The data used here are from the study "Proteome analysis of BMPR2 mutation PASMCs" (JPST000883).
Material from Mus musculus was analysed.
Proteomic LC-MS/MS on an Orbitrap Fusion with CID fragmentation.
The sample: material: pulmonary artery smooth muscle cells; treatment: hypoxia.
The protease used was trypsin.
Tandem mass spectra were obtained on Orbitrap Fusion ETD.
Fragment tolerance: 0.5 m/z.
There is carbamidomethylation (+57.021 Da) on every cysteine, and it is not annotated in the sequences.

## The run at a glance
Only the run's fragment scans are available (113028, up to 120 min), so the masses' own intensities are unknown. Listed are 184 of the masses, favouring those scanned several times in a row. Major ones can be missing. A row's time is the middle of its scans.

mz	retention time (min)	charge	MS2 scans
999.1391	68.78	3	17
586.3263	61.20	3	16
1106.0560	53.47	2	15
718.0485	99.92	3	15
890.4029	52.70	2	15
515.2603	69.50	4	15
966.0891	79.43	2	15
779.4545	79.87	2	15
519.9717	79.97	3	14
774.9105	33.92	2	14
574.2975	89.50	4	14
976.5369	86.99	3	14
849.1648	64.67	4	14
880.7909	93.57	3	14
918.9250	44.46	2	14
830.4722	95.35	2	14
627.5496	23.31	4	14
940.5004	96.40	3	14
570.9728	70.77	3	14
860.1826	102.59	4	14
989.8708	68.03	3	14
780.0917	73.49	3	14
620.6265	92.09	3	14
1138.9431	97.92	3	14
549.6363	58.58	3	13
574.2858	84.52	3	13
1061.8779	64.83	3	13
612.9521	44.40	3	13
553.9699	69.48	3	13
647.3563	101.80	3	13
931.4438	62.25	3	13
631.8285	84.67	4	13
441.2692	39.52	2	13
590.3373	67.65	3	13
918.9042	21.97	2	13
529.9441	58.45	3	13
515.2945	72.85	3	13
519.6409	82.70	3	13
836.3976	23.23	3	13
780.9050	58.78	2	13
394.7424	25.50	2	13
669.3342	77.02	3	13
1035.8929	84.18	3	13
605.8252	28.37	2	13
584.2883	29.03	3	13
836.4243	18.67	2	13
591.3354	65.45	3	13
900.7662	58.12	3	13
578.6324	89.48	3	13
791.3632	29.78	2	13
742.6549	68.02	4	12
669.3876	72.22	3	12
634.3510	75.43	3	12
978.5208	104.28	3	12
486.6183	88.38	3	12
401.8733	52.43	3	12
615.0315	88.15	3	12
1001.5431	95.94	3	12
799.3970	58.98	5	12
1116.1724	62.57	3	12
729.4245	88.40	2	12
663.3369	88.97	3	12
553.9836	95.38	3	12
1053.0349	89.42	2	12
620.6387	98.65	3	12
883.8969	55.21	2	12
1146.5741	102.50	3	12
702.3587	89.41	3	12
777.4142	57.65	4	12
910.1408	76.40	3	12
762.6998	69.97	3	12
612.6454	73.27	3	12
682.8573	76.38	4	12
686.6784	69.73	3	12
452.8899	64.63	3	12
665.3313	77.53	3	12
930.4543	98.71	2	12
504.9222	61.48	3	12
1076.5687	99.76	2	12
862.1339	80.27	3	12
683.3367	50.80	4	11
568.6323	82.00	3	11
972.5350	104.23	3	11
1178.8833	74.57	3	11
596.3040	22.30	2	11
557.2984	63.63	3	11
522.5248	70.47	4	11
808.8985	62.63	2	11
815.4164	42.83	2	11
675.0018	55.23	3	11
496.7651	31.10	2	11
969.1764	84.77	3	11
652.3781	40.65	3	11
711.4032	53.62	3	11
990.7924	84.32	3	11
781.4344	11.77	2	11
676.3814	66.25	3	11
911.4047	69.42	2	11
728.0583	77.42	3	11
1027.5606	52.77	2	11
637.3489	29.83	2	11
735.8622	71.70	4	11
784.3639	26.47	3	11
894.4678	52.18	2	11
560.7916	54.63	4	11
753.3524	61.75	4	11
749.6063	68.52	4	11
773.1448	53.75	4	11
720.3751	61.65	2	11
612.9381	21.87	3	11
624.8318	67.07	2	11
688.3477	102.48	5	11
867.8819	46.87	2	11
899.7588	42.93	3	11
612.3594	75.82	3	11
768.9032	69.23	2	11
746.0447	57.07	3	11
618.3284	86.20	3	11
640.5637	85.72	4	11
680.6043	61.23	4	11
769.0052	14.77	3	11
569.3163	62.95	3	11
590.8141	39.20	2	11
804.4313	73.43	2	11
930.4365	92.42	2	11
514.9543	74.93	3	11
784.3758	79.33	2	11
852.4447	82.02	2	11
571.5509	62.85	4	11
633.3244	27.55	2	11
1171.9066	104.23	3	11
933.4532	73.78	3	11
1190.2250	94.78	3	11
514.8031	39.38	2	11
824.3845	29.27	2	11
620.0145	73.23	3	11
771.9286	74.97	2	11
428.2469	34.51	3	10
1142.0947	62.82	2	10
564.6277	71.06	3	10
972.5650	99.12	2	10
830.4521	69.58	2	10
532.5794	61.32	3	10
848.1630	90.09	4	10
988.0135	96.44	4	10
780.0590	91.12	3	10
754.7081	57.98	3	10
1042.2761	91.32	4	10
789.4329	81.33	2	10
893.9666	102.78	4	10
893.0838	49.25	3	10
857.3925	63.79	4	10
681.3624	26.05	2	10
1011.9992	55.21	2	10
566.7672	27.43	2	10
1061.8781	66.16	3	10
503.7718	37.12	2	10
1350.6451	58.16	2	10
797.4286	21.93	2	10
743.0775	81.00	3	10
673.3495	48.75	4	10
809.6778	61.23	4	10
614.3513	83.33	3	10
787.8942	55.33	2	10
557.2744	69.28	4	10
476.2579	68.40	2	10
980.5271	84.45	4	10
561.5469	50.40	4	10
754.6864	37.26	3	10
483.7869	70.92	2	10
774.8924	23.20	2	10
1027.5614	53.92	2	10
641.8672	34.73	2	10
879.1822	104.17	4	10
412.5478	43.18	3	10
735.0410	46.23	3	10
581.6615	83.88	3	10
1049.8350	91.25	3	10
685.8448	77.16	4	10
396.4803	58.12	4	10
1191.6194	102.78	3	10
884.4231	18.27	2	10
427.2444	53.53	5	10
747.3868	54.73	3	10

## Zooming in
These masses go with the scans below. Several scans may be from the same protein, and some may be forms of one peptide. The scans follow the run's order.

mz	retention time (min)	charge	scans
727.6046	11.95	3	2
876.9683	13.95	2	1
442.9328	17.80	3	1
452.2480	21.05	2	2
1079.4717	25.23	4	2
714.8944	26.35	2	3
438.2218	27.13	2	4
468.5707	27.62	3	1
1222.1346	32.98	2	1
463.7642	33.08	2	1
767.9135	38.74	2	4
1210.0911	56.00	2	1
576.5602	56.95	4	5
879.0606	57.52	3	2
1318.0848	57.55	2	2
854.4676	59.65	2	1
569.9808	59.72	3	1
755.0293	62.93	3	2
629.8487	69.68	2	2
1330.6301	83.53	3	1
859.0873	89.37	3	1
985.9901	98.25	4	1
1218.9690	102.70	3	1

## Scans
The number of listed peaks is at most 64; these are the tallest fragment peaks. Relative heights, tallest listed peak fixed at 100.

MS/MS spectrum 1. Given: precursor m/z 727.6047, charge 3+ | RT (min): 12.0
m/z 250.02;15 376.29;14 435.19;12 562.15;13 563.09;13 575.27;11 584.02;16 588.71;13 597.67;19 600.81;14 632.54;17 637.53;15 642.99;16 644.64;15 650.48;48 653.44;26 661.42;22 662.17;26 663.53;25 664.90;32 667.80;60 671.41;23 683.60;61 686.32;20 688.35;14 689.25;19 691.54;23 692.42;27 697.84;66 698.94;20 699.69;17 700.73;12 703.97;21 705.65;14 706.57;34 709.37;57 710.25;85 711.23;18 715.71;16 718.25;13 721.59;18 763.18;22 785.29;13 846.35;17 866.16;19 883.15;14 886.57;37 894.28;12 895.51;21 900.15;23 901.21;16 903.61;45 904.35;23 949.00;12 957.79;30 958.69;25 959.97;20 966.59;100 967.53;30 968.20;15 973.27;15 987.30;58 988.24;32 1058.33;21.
Leading candidate: CSQGCICKEASDKCSCCA, almost certain
Source protein: Metallothionein-2 (Mt2, P02798)
Peak identities:
- 966.59: b16(2+)
- 987.30: y8
- 903.61: y15(2+)
- 886.57: b15(2+)
- 988.24: y8 13C
- 900.15: y7
- 763.18: b13(2+)
- 1058.33: y9
- 597.67: b10(2+)
- 689.25: b6-17
- 901.21: y7 13C
- 250.02: y2
- 376.29: b3
- 785.29: y6

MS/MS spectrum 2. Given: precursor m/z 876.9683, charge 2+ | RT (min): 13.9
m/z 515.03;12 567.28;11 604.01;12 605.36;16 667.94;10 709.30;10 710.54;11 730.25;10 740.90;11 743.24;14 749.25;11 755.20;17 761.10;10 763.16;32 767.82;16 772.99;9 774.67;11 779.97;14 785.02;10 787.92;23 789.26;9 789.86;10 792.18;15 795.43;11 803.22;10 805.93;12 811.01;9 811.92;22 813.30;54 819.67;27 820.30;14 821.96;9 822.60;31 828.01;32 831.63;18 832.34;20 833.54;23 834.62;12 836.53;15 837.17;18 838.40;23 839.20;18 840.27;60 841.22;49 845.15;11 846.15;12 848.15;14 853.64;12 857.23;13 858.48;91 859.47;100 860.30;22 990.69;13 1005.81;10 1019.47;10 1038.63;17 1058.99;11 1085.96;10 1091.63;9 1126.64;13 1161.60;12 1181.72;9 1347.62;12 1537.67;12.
Leading candidate: no confident match

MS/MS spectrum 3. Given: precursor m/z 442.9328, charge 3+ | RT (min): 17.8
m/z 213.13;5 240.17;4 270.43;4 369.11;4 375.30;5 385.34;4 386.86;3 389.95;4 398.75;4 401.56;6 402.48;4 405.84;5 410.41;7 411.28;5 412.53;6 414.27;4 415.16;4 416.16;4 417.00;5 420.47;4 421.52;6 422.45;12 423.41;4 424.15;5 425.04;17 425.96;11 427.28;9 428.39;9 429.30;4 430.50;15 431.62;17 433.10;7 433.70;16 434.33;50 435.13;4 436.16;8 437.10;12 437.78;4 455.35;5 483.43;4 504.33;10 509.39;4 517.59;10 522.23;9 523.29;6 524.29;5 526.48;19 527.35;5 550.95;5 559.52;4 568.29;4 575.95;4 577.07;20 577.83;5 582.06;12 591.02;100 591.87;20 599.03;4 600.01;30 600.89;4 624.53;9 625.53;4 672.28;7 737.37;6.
Leading candidate: unassigned

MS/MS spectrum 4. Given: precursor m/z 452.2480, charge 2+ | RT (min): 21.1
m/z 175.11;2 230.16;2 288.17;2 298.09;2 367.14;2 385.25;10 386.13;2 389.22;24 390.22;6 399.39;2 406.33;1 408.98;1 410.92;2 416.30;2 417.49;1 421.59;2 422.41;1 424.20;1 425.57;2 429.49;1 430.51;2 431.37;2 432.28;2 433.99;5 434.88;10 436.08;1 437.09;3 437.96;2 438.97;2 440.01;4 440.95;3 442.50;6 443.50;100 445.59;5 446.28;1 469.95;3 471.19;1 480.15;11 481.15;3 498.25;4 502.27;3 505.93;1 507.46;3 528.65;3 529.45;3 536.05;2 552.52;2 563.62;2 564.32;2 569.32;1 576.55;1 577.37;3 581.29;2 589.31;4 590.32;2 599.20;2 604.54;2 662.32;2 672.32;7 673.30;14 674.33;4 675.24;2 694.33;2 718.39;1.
Leading candidate: QGESITIR, almost certain
Source protein: Platelet-derived growth factor receptor beta (Pdgfrb, P05622)
Peak identities:
- 443.50: parent-18(2+)
- 389.22: y3
- 385.25: b4-17
- 390.22: y3 13C
- 498.25: b5-17
- 589.31: y5
- 502.27: y4
- 298.09: b3-17
- 288.17: y2
- 386.13: b4-17 13C
- 590.32: y5 13C

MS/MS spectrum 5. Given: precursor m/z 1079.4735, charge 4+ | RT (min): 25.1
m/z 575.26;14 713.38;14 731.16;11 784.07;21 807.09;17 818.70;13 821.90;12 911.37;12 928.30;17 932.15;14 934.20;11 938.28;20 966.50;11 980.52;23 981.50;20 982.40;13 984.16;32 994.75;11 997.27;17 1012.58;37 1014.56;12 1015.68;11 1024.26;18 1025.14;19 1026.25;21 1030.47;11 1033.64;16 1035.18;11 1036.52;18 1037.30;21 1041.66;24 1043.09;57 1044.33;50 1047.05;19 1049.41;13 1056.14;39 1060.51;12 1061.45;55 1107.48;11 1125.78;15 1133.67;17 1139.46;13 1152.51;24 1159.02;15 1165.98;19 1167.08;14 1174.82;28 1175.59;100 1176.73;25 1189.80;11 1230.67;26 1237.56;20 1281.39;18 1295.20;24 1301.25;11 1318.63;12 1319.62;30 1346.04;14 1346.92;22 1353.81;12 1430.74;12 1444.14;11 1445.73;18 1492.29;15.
Leading candidate: no peptide assigned

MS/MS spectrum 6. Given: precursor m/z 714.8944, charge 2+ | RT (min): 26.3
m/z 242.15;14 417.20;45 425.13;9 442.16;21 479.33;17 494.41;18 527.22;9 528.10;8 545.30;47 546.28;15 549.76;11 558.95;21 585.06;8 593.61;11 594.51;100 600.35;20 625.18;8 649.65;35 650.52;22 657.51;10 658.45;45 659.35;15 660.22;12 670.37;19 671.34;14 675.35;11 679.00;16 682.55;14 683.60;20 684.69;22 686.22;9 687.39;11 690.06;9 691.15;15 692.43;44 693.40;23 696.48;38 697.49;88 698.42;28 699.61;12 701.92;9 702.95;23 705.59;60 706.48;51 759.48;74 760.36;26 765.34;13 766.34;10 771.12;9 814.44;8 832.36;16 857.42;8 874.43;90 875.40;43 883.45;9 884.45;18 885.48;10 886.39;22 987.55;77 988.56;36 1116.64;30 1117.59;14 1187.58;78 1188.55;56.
Leading candidate: LQAEIDTLKNQR, almost certain
Source protein: Keratin, type II cytoskeletal 7 (Krt7, Q9DCV7) (or a close relative)
Peak identities:
- 594.51: y10(2+)
- 874.43: y7
- 1187.58: y10
- 987.55: y8
- 759.48: y6
- 705.59: parent-18(2+)
- 1188.55: y10 13C
- 545.30: y4
- 658.45: y5 or y11(2+)
- 417.20: y3
- 875.40: y7 13C
- 988.56: y8 13C
- 1116.64: y9
- 760.36: y6 13C
- 442.16: b4
- 558.95: y9(2+)
- 670.37: b6
- 494.41: y8(2+)
- 884.45: b8
- 546.28: y4 13C
- 1117.59: y9 13C
- 242.15: b2
- 885.48: b8 13C
- 425.13: b4-17
- 527.22: a5 or y4-18
- 857.42: y7-17

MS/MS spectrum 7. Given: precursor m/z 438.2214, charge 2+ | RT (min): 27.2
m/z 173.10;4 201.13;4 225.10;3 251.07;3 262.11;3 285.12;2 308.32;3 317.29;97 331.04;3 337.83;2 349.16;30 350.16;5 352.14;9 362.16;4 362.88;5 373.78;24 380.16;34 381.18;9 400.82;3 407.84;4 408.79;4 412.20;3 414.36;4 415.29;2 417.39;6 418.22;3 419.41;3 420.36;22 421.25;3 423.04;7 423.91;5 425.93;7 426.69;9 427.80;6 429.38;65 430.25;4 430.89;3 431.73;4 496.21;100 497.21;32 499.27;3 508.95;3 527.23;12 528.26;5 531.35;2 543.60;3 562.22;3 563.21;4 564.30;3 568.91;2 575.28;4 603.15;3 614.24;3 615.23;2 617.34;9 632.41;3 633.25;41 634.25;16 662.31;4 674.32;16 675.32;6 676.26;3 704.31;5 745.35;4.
Leading candidate: [+42.0106]-SIHFSSR, highly likely
Source protein: Keratin, type II cytoskeletal 7 (Krt7, Q9DCV7) (or a close relative)
Peak identities:
- 496.21: y4
- 317.29: y5(2+)
- 429.38: parent-18(2+)
- 633.25: y5
- 380.16: b3
- 497.21: y4 13C
- 349.16: y3
- 373.78: y6(2+)
- 634.25: y5 13C
- 527.23: b4
- 381.18: b3 13C
- 352.14: a3
- 350.16: y3 13C
- 528.26: b4 13C
- 362.16: b3-18
- 614.24: b5
- 225.10: b2-18
- 262.11: y2

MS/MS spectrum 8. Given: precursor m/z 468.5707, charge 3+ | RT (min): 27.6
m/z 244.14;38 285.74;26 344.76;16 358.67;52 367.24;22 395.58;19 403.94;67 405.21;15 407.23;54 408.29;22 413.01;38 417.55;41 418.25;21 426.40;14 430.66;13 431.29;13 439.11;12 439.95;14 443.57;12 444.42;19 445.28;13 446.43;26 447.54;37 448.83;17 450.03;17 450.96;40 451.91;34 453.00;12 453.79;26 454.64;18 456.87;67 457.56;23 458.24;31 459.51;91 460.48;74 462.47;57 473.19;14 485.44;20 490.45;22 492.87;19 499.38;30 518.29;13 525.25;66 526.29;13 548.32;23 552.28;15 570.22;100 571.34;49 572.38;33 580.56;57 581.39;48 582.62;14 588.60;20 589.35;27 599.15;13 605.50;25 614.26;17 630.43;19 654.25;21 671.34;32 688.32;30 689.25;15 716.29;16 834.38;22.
Leading candidate: VKVSEAGYYTMR, almost certain
Source protein: Platelet-derived growth factor receptor beta (Pdgfrb, P05622)
Peak identities:
- 570.22: y4
- 407.23: y3
- 571.34: y4 13C
- 417.55: b8(2+)
- 671.34: b7
- 499.38: b9(2+)
- 834.38: b8
- 395.58: y6(2+)
- 614.26: b6
- 716.29: y5-17
- 552.28: y4-18
- 431.29: y7(2+)

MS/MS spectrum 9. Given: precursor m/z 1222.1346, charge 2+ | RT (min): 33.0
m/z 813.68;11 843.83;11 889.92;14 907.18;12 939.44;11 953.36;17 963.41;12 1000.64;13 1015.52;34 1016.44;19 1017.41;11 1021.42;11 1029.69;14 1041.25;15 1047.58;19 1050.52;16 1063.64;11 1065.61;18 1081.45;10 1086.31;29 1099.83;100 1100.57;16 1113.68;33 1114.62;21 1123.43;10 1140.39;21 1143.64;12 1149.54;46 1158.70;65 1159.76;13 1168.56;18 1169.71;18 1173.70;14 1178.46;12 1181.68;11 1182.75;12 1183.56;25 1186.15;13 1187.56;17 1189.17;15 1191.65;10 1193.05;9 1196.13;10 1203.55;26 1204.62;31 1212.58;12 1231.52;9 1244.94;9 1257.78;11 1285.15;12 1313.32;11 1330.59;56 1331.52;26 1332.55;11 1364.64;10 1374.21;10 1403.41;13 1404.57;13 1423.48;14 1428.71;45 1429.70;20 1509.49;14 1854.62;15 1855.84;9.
Leading candidate: VSTVTTHSSDSEVPSRVTEVVVK, highly likely
Source protein: Clusterin (Clu, Q06890)
Peak identities:
- 1099.83: b21(2+)
- 1330.59: b13
- 1149.54: b22(2+)
- 1428.71: y13
- 1015.52: b10
- 1113.68: y10
- 1331.52: b13 13C
- 1114.62: y10 13C
- 1429.70: y13 13C
- 1212.58: y11
- 1231.52: b12

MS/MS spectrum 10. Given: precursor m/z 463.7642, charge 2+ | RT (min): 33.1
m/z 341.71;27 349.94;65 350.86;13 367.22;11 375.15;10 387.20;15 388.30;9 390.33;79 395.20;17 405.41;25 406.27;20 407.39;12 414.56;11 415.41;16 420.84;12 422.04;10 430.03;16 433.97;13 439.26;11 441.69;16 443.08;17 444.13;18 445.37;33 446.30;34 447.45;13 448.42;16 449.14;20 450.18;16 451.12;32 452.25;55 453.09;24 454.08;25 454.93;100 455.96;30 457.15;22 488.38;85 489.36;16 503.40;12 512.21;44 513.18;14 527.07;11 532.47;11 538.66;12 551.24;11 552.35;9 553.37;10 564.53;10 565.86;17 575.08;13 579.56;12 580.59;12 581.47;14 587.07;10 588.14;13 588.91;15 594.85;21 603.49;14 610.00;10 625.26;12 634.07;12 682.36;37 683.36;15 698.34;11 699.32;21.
Leading candidate: FPGIHSLR, almost certain
Source protein: Platelet-derived growth factor receptor beta (Pdgfrb, P05622)
Peak identities:
- 454.93: parent-18(2+)
- 390.33: y7(2+)
- 512.21: y4
- 682.36: y6
- 683.36: y6 13C
- 513.18: y4 13C
- 625.26: y5
- 375.15: y3

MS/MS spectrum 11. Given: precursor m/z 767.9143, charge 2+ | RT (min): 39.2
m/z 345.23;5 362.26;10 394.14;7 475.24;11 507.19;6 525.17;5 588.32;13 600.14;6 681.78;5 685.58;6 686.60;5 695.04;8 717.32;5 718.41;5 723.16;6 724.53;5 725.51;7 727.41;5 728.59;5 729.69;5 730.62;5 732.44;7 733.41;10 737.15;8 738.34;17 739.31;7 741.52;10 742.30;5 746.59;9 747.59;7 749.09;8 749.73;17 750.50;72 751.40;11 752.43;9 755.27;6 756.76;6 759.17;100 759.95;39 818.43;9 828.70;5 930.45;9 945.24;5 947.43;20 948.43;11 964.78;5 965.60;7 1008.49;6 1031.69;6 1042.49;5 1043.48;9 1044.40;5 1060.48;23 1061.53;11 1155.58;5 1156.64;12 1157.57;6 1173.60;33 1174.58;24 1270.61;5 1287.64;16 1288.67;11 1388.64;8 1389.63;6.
Leading candidate: QLREYQELLNTK, almost certain
Source protein: Keratin, type II cytoskeletal 7 (Krt7, Q9DCV7) (or a close relative)
Peak identities:
- 759.17: parent-18(2+)
- 1173.60: b9
- 1174.58: b9 13C
- 1060.48: b8
- 947.43: b7
- 1287.64: b10
- 588.32: y5
- 1156.64: b9-17
- 475.24: y4
- 1061.53: b8 13C
- 1288.67: b10 13C
- 948.43: b7 13C
- 362.26: y3
- 930.45: b7-17
- 1043.48: b8-17
- 818.43: b6
- 695.04: b11(2+) or y11-18(2+)
- 1388.64: b11
- 1008.49: y8
- 1157.57: b9-17 13C
- 1270.61: b10-17
- 1042.49: b8-18
- 345.23: y3-17
- 1044.40: b8-17 13C
- 1155.58: b9-18
- 717.32: y6

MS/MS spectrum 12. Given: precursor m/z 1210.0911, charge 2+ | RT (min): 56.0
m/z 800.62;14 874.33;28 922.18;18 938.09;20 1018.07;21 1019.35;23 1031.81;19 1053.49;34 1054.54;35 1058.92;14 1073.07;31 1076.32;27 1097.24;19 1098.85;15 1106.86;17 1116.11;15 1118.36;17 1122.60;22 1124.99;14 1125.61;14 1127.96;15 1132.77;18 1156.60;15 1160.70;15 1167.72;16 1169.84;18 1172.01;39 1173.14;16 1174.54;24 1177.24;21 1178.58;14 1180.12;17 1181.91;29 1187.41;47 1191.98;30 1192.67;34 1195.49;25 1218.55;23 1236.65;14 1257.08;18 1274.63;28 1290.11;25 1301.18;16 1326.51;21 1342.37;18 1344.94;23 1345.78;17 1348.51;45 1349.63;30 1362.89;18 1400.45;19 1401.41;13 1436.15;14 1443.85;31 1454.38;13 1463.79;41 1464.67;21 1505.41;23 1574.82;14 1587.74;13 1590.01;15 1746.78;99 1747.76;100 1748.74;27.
Leading candidate: WQASSLPADDLCTENAIMLKR, highly likely
Source protein: Cytoplasmic dynein 1 heavy chain 1 (Dync1h1, Q9JHU4)
Peak identities:
- 1747.76: y15 13C
- 1746.78: y15
- 1348.51: y11
- 1463.79: y12
- 1054.54: b10-17
- 1053.49: b10-18 or y19(2+)
- 1349.63: y11 13C
- 1218.55: y10-17
- 1464.67: y12 13C
- 1326.51: b12-18
- 1574.82: b14

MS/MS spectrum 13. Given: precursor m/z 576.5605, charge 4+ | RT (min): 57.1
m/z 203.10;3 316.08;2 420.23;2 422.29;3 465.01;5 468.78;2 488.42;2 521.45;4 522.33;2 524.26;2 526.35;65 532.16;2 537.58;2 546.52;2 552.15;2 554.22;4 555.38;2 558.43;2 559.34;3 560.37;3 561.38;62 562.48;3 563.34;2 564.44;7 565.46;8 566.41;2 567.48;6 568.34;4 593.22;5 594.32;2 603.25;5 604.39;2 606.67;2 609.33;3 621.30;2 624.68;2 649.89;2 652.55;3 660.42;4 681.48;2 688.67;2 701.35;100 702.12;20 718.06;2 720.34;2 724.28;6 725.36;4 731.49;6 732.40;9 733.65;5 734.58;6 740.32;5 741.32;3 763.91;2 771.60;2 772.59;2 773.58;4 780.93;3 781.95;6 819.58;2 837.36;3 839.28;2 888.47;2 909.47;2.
Leading candidate: YIQRYLVYAILWSLSGDSR, highly likely
Source protein: Cytoplasmic dynein 1 heavy chain 1 (Dync1h1, Q9JHU4)
Peak identities:
- 561.38: b4
- 724.28: b5
- 567.48: y10(2+)
- 562.48: b4 13C

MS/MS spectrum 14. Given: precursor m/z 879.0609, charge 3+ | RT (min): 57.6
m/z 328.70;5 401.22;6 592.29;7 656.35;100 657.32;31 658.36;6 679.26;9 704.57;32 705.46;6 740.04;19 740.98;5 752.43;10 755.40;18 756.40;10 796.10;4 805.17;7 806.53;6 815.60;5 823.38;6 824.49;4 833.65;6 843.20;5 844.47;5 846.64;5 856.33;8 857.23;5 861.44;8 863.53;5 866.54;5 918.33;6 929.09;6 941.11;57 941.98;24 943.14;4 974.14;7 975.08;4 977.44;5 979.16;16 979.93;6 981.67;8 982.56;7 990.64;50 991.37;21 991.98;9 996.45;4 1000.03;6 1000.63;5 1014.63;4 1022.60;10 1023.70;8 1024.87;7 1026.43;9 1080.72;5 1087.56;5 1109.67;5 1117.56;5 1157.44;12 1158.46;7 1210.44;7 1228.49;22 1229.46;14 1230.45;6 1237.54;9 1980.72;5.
Leading candidate: YADIESPSYMAPYDNYVPSAPER, highly likely
Source protein: Platelet-derived growth factor receptor beta (Pdgfrb, P05622)
Peak identities:
- 656.35: y6
- 941.11: b16(2+)
- 990.64: b17(2+)
- 704.57: y12(2+)
- 657.32: y6 13C
- 1228.49: b11
- 740.04: y13(2+)
- 755.40: y7
- 979.16: y17(2+)
- 1229.46: b11 13C
- 1157.44: b10
- 756.40: y7 13C
- 1022.60: y18(2+)
- 1026.43: b9
- 679.26: b6
- 981.67: b17-18(2+)
- 592.29: b5
- 1158.46: b10 13C
- 1210.44: b11-18
- 918.33: y8
- 401.22: y3
- 328.70: y6(2+)

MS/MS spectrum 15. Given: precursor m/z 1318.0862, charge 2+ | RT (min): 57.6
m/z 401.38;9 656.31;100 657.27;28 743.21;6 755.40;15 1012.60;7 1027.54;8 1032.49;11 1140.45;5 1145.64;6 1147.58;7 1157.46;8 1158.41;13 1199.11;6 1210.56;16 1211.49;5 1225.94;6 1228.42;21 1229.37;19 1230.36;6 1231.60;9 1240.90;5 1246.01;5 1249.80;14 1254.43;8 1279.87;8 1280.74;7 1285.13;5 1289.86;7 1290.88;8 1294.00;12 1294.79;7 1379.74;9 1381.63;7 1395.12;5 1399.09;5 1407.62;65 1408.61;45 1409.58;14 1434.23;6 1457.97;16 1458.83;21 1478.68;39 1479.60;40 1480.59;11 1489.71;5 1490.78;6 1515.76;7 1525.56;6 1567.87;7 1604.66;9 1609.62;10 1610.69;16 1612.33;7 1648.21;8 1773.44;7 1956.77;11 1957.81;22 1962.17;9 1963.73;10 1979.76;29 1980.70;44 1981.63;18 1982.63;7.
The same neutral mass as scan 14, at another charge and at about the same time. Recurring here: scan 14's b10, b11, y3, y6 and y7.
Leading candidate: YADIESPSYMAPYDNYVPSAPER, highly likely
Source protein: Platelet-derived growth factor receptor beta (Pdgfrb, P05622)
Peak identities:
- 656.31: y6
- 1407.62: y12
- 1408.61: y12 13C
- 1980.70: b17 13C
- 1479.60: y13 13C
- 1478.68: y13
- 1979.76: b17
- 657.27: y6 13C
- 1228.42: b11
- 1229.37: b11 13C
- 1210.56: b11-18
- 755.40: y7
- 1032.49: y9
- 1956.77: y17
- 1609.62: y14
- 401.38: y3
- 1157.46: b10
- 1147.58: y10
- 1140.45: b10-17

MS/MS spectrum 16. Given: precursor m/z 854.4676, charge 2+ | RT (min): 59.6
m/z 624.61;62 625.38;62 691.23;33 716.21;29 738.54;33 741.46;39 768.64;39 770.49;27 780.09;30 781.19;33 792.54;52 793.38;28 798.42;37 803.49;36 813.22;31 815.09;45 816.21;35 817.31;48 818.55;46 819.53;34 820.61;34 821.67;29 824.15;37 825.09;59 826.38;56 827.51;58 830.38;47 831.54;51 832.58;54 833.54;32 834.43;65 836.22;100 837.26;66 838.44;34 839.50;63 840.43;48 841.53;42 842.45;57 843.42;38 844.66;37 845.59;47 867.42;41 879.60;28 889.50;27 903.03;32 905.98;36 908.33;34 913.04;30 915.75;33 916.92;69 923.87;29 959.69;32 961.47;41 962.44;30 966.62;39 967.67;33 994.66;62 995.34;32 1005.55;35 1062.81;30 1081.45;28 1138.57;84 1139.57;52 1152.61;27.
Leading candidate: LLETLGDVEIAELHR, highly likely
Source protein: Platelet-derived growth factor receptor beta (Pdgfrb, P05622)
Peak identities:
- 1138.57: y10
- 1139.57: y10 13C
- 845.59: parent-18(2+)
- 867.42: y7
- 966.62: y8
- 738.54: y6
- 1081.45: y9

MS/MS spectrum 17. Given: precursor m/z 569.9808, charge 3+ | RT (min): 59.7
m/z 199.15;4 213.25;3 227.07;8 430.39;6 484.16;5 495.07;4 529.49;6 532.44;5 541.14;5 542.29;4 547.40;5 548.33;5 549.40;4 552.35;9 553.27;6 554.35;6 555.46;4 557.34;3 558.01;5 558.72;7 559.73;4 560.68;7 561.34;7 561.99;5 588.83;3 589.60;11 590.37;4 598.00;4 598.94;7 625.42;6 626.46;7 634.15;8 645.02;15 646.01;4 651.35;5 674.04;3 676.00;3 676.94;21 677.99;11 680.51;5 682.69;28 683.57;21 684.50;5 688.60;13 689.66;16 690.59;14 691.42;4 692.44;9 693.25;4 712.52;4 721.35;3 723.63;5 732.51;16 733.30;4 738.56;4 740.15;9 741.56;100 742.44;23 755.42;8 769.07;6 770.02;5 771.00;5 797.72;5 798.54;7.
Leading candidate: LLETLGDVEIAELHR, almost certain
Source protein: Platelet-derived growth factor receptor beta (Pdgfrb, P05622)
Peak identities:
- 741.56: y13(2+)
- 676.94: y12(2+)
- 732.51: y13-18(2+)
- 552.35: b5-18
- 227.07: b2
- 625.42: y5
- 199.15: a2
- 738.56: y6

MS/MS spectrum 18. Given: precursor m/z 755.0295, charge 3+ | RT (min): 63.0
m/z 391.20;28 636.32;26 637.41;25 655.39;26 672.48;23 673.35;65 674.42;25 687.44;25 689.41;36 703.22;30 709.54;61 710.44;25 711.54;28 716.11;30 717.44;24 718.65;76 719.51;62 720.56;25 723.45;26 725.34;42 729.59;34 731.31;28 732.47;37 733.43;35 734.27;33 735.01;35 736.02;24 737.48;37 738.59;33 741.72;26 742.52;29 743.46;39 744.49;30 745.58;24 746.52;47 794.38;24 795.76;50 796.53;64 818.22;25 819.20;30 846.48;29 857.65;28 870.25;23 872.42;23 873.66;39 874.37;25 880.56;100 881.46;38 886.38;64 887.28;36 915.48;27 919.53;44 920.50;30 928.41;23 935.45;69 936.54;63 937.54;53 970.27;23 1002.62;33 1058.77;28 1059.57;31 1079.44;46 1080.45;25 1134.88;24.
Leading candidate: WQASSLPADDLCTENAIMLK, highly likely
Source protein: Cytoplasmic dynein 1 heavy chain 1 (Dync1h1, Q9JHU4)
Peak identities:
- 880.56: b16(2+)
- 673.35: b6
- 795.76: y14(2+)
- 1079.44: y9
- 919.53: y8
- 689.41: y6
- 1002.62: b18(2+)
- 920.50: y8 13C
- 391.20: y3
- 723.45: b13(2+)
- 655.39: b6-18
- 818.22: y7
- 674.42: b6 13C
- 1080.45: y9 13C

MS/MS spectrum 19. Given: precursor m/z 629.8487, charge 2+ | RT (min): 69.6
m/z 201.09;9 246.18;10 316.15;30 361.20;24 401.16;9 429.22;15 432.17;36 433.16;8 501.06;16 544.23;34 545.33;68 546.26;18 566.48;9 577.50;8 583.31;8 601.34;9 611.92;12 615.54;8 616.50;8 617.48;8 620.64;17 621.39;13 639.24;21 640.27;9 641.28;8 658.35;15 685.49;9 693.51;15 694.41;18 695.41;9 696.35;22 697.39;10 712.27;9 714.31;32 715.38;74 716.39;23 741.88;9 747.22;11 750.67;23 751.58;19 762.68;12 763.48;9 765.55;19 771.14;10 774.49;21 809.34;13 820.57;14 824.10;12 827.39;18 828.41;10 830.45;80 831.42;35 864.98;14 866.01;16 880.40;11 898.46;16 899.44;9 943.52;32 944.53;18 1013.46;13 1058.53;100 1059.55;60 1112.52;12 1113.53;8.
Leading candidate: SLDLDGIIADVK, almost certain
Source protein: Keratin, type II cytoskeletal 7 (Krt7, Q9DCV7) (or a close relative)
Peak identities:
- 1058.53: y10
- 830.45: y8
- 715.38: y7
- 545.33: y5
- 1059.55: y10 13C
- 432.17: y4
- 831.42: y8 13C
- 544.23: b5
- 714.31: b7
- 943.52: y9
- 316.15: b3
- 361.20: y3
- 716.39: y7 13C
- 696.35: b7-18
- 944.53: y9 13C
- 546.26: y5 13C
- 827.39: b8
- 898.46: b9
- 658.35: y6
- 429.22: b4
- 809.34: b8-18
- 1013.46: b10
- 1112.52: b11
- 880.40: b9-18
- 828.41: b8 13C
- 246.18: y2
- 201.09: b2
- 401.16: a4
- 601.34: b6
- 899.44: b9 13C
- 1113.53: b11 13C
- 433.16: y4 13C
- 577.50: y11-18(2+)
- 583.31: b6-18

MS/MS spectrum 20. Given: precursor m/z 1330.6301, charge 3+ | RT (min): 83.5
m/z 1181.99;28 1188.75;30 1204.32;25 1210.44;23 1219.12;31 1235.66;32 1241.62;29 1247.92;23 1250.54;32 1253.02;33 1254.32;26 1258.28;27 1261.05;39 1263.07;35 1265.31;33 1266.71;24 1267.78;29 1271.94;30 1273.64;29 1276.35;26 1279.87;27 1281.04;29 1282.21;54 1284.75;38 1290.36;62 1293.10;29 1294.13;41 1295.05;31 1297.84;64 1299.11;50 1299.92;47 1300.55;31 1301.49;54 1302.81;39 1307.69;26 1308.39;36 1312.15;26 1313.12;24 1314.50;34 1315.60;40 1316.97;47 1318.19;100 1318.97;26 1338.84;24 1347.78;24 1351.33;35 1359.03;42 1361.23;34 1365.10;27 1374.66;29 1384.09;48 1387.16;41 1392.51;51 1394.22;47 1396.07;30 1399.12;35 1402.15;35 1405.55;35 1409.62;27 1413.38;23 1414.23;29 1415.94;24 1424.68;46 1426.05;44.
Leading candidate: no confident match

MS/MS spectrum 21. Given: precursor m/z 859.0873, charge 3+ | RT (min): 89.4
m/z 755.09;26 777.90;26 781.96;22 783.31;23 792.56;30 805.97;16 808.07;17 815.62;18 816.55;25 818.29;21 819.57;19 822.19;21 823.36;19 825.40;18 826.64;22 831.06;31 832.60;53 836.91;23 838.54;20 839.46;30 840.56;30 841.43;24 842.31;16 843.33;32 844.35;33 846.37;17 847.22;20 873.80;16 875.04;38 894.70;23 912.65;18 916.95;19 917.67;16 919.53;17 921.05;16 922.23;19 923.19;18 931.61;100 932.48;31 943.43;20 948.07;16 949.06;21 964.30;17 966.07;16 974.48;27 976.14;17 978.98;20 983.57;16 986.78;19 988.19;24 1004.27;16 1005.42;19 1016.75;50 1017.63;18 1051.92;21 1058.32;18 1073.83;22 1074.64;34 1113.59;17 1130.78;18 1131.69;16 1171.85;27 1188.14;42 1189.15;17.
Leading candidate: SLDLDGIIADVKAQYEEMANHSR, highly likely
Source protein: Keratin, type II cytoskeletal 7 (Krt7, Q9DCV7) (or a close relative)
Peak identities:
- 931.61: y16(2+)
- 1016.75: y18(2+)
- 1188.14: y21(2+)
- 875.04: y15(2+)
- 844.35: y7
- 792.56: y21(3+)
- 839.46: y14(2+)
- 781.96: y13(2+)
- 1130.78: y20(2+)

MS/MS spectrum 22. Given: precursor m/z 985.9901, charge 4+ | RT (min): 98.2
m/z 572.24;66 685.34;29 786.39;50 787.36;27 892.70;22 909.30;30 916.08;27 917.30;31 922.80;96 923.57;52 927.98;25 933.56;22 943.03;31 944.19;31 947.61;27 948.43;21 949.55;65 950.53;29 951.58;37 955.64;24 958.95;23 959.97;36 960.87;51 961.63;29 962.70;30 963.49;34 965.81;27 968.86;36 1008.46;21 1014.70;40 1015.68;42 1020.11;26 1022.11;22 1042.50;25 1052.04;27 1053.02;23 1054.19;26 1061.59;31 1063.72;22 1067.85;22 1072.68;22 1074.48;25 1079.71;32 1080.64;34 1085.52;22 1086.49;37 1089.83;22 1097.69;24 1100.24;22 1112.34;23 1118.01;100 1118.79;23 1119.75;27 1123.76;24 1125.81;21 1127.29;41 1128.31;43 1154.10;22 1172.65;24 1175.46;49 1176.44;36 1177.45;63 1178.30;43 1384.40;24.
Leading candidate: QWIVFDGDVDPEWVEN[+0.9840]LNSVLDDNKLLTLPNGER, about even or QWIVFDGDVDPEWVENLNSVLDDNKLLTLPNGER selected as M+1, less likely or Q[+0.9840]WIVFDGDVDPEWVENLNSVLDDNKLLTLPNGER, less likely or QWIVFDGDVDPEWVENLN[+0.9840]SVLDDNKLLTLPNGER, less likely
Source protein: Cytoplasmic dynein 1 heavy chain 1 (Dync1h1, Q9JHU4), if the peptide is right
Peak identities under the best match:
- 922.80: y24(3+)
- 572.24: y5
- 949.55: y17(2+)
- 1177.45: y21(2+)
- 786.39: y7
- 1175.46: b10
- 1128.31: y20(2+)
- 1176.44: b10 13C
- 1079.71: b18(2+)
- 685.34: y6
- 787.36: y7 13C
- 1042.50: b9-18
- 1172.65: b20(2+)
- 1063.72: y19(2+)
- 892.70: y16(2+)

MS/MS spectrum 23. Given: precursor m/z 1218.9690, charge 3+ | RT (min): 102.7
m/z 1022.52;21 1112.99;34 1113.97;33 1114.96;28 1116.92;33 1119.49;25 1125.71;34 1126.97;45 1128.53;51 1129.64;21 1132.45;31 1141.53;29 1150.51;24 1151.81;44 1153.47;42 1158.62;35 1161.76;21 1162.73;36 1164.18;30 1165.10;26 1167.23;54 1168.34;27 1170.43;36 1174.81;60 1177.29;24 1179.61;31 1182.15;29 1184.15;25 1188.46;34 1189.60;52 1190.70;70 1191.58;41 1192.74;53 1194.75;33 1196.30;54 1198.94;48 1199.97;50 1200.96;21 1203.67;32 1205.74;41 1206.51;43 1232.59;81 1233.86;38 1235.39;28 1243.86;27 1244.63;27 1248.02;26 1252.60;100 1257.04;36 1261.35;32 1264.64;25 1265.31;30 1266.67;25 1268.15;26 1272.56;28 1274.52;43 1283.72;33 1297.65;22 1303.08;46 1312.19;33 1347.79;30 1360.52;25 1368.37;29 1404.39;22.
Leading candidate: not identified

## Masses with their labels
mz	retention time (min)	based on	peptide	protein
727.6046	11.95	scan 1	CSQGCICKEASDKCSCCA	Mt2
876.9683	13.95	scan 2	unknown	-
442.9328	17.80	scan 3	unknown	-
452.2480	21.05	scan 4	QGESITIR	Pdgfrb
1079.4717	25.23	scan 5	unknown	-
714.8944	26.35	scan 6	LQAEIDTLKNQR	Krt7 (or a close relative)
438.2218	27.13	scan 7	[+42.0106]-SIHFSSR	Krt7 (or a close relative)
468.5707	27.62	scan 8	VKVSEAGYYTMR	Pdgfrb
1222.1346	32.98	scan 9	VSTVTTHSSDSEVPSRVTEVVVK	Clu
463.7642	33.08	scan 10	FPGIHSLR	Pdgfrb
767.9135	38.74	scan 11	QLREYQELLNTK	Krt7 (or a close relative)
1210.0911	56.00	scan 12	WQASSLPADDLCTENAIMLKR	Dync1h1
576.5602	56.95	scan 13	YIQRYLVYAILWSLSGDSR	Dync1h1
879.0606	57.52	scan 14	YADIESPSYMAPYDNYVPSAPER	Pdgfrb
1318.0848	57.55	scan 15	YADIESPSYMAPYDNYVPSAPER	Pdgfrb
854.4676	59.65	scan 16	LLETLGDVEIAELHR	Pdgfrb
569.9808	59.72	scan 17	LLETLGDVEIAELHR	Pdgfrb
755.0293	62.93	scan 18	WQASSLPADDLCTENAIMLK	Dync1h1
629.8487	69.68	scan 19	SLDLDGIIADVK	Krt7 (or a close relative)
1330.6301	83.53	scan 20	unknown	-
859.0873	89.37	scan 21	SLDLDGIIADVKAQYEEMANHSR	Krt7 (or a close relative)
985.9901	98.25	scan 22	QWIVFDGDVDPEWVEN[+0.9840]LNSVLDDNKLLTLPNGER (only a guess)	Dync1h1, if the peptide is right
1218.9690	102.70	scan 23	unknown	-

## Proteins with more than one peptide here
- Scans 4, 8, 10, 14, 15, 16 and 17: 5 peptides of Platelet-derived growth factor receptor beta (Pdgfrb, P05622). These scans cover residues 226-233, 317-331, 385-396, 762-784 and 991-998 of its 1098 residues.
- Scans 6, 7, 11, 19 and 21: 5 peptides of Keratin, type II cytoskeletal 7 (Krt7, Q9DCV7). These scans cover residues 2-8, 248-270, 312-323 and 365-376 of its 457 residues.
- Scans 12, 13 and 18: 3 peptides of Cytoplasmic dynein 1 heavy chain 1 (Dync1h1, Q9JHU4). These scans cover residues 2487-2505 and 3560-3580 of its 4644 residues. Scan 22 may belong here too.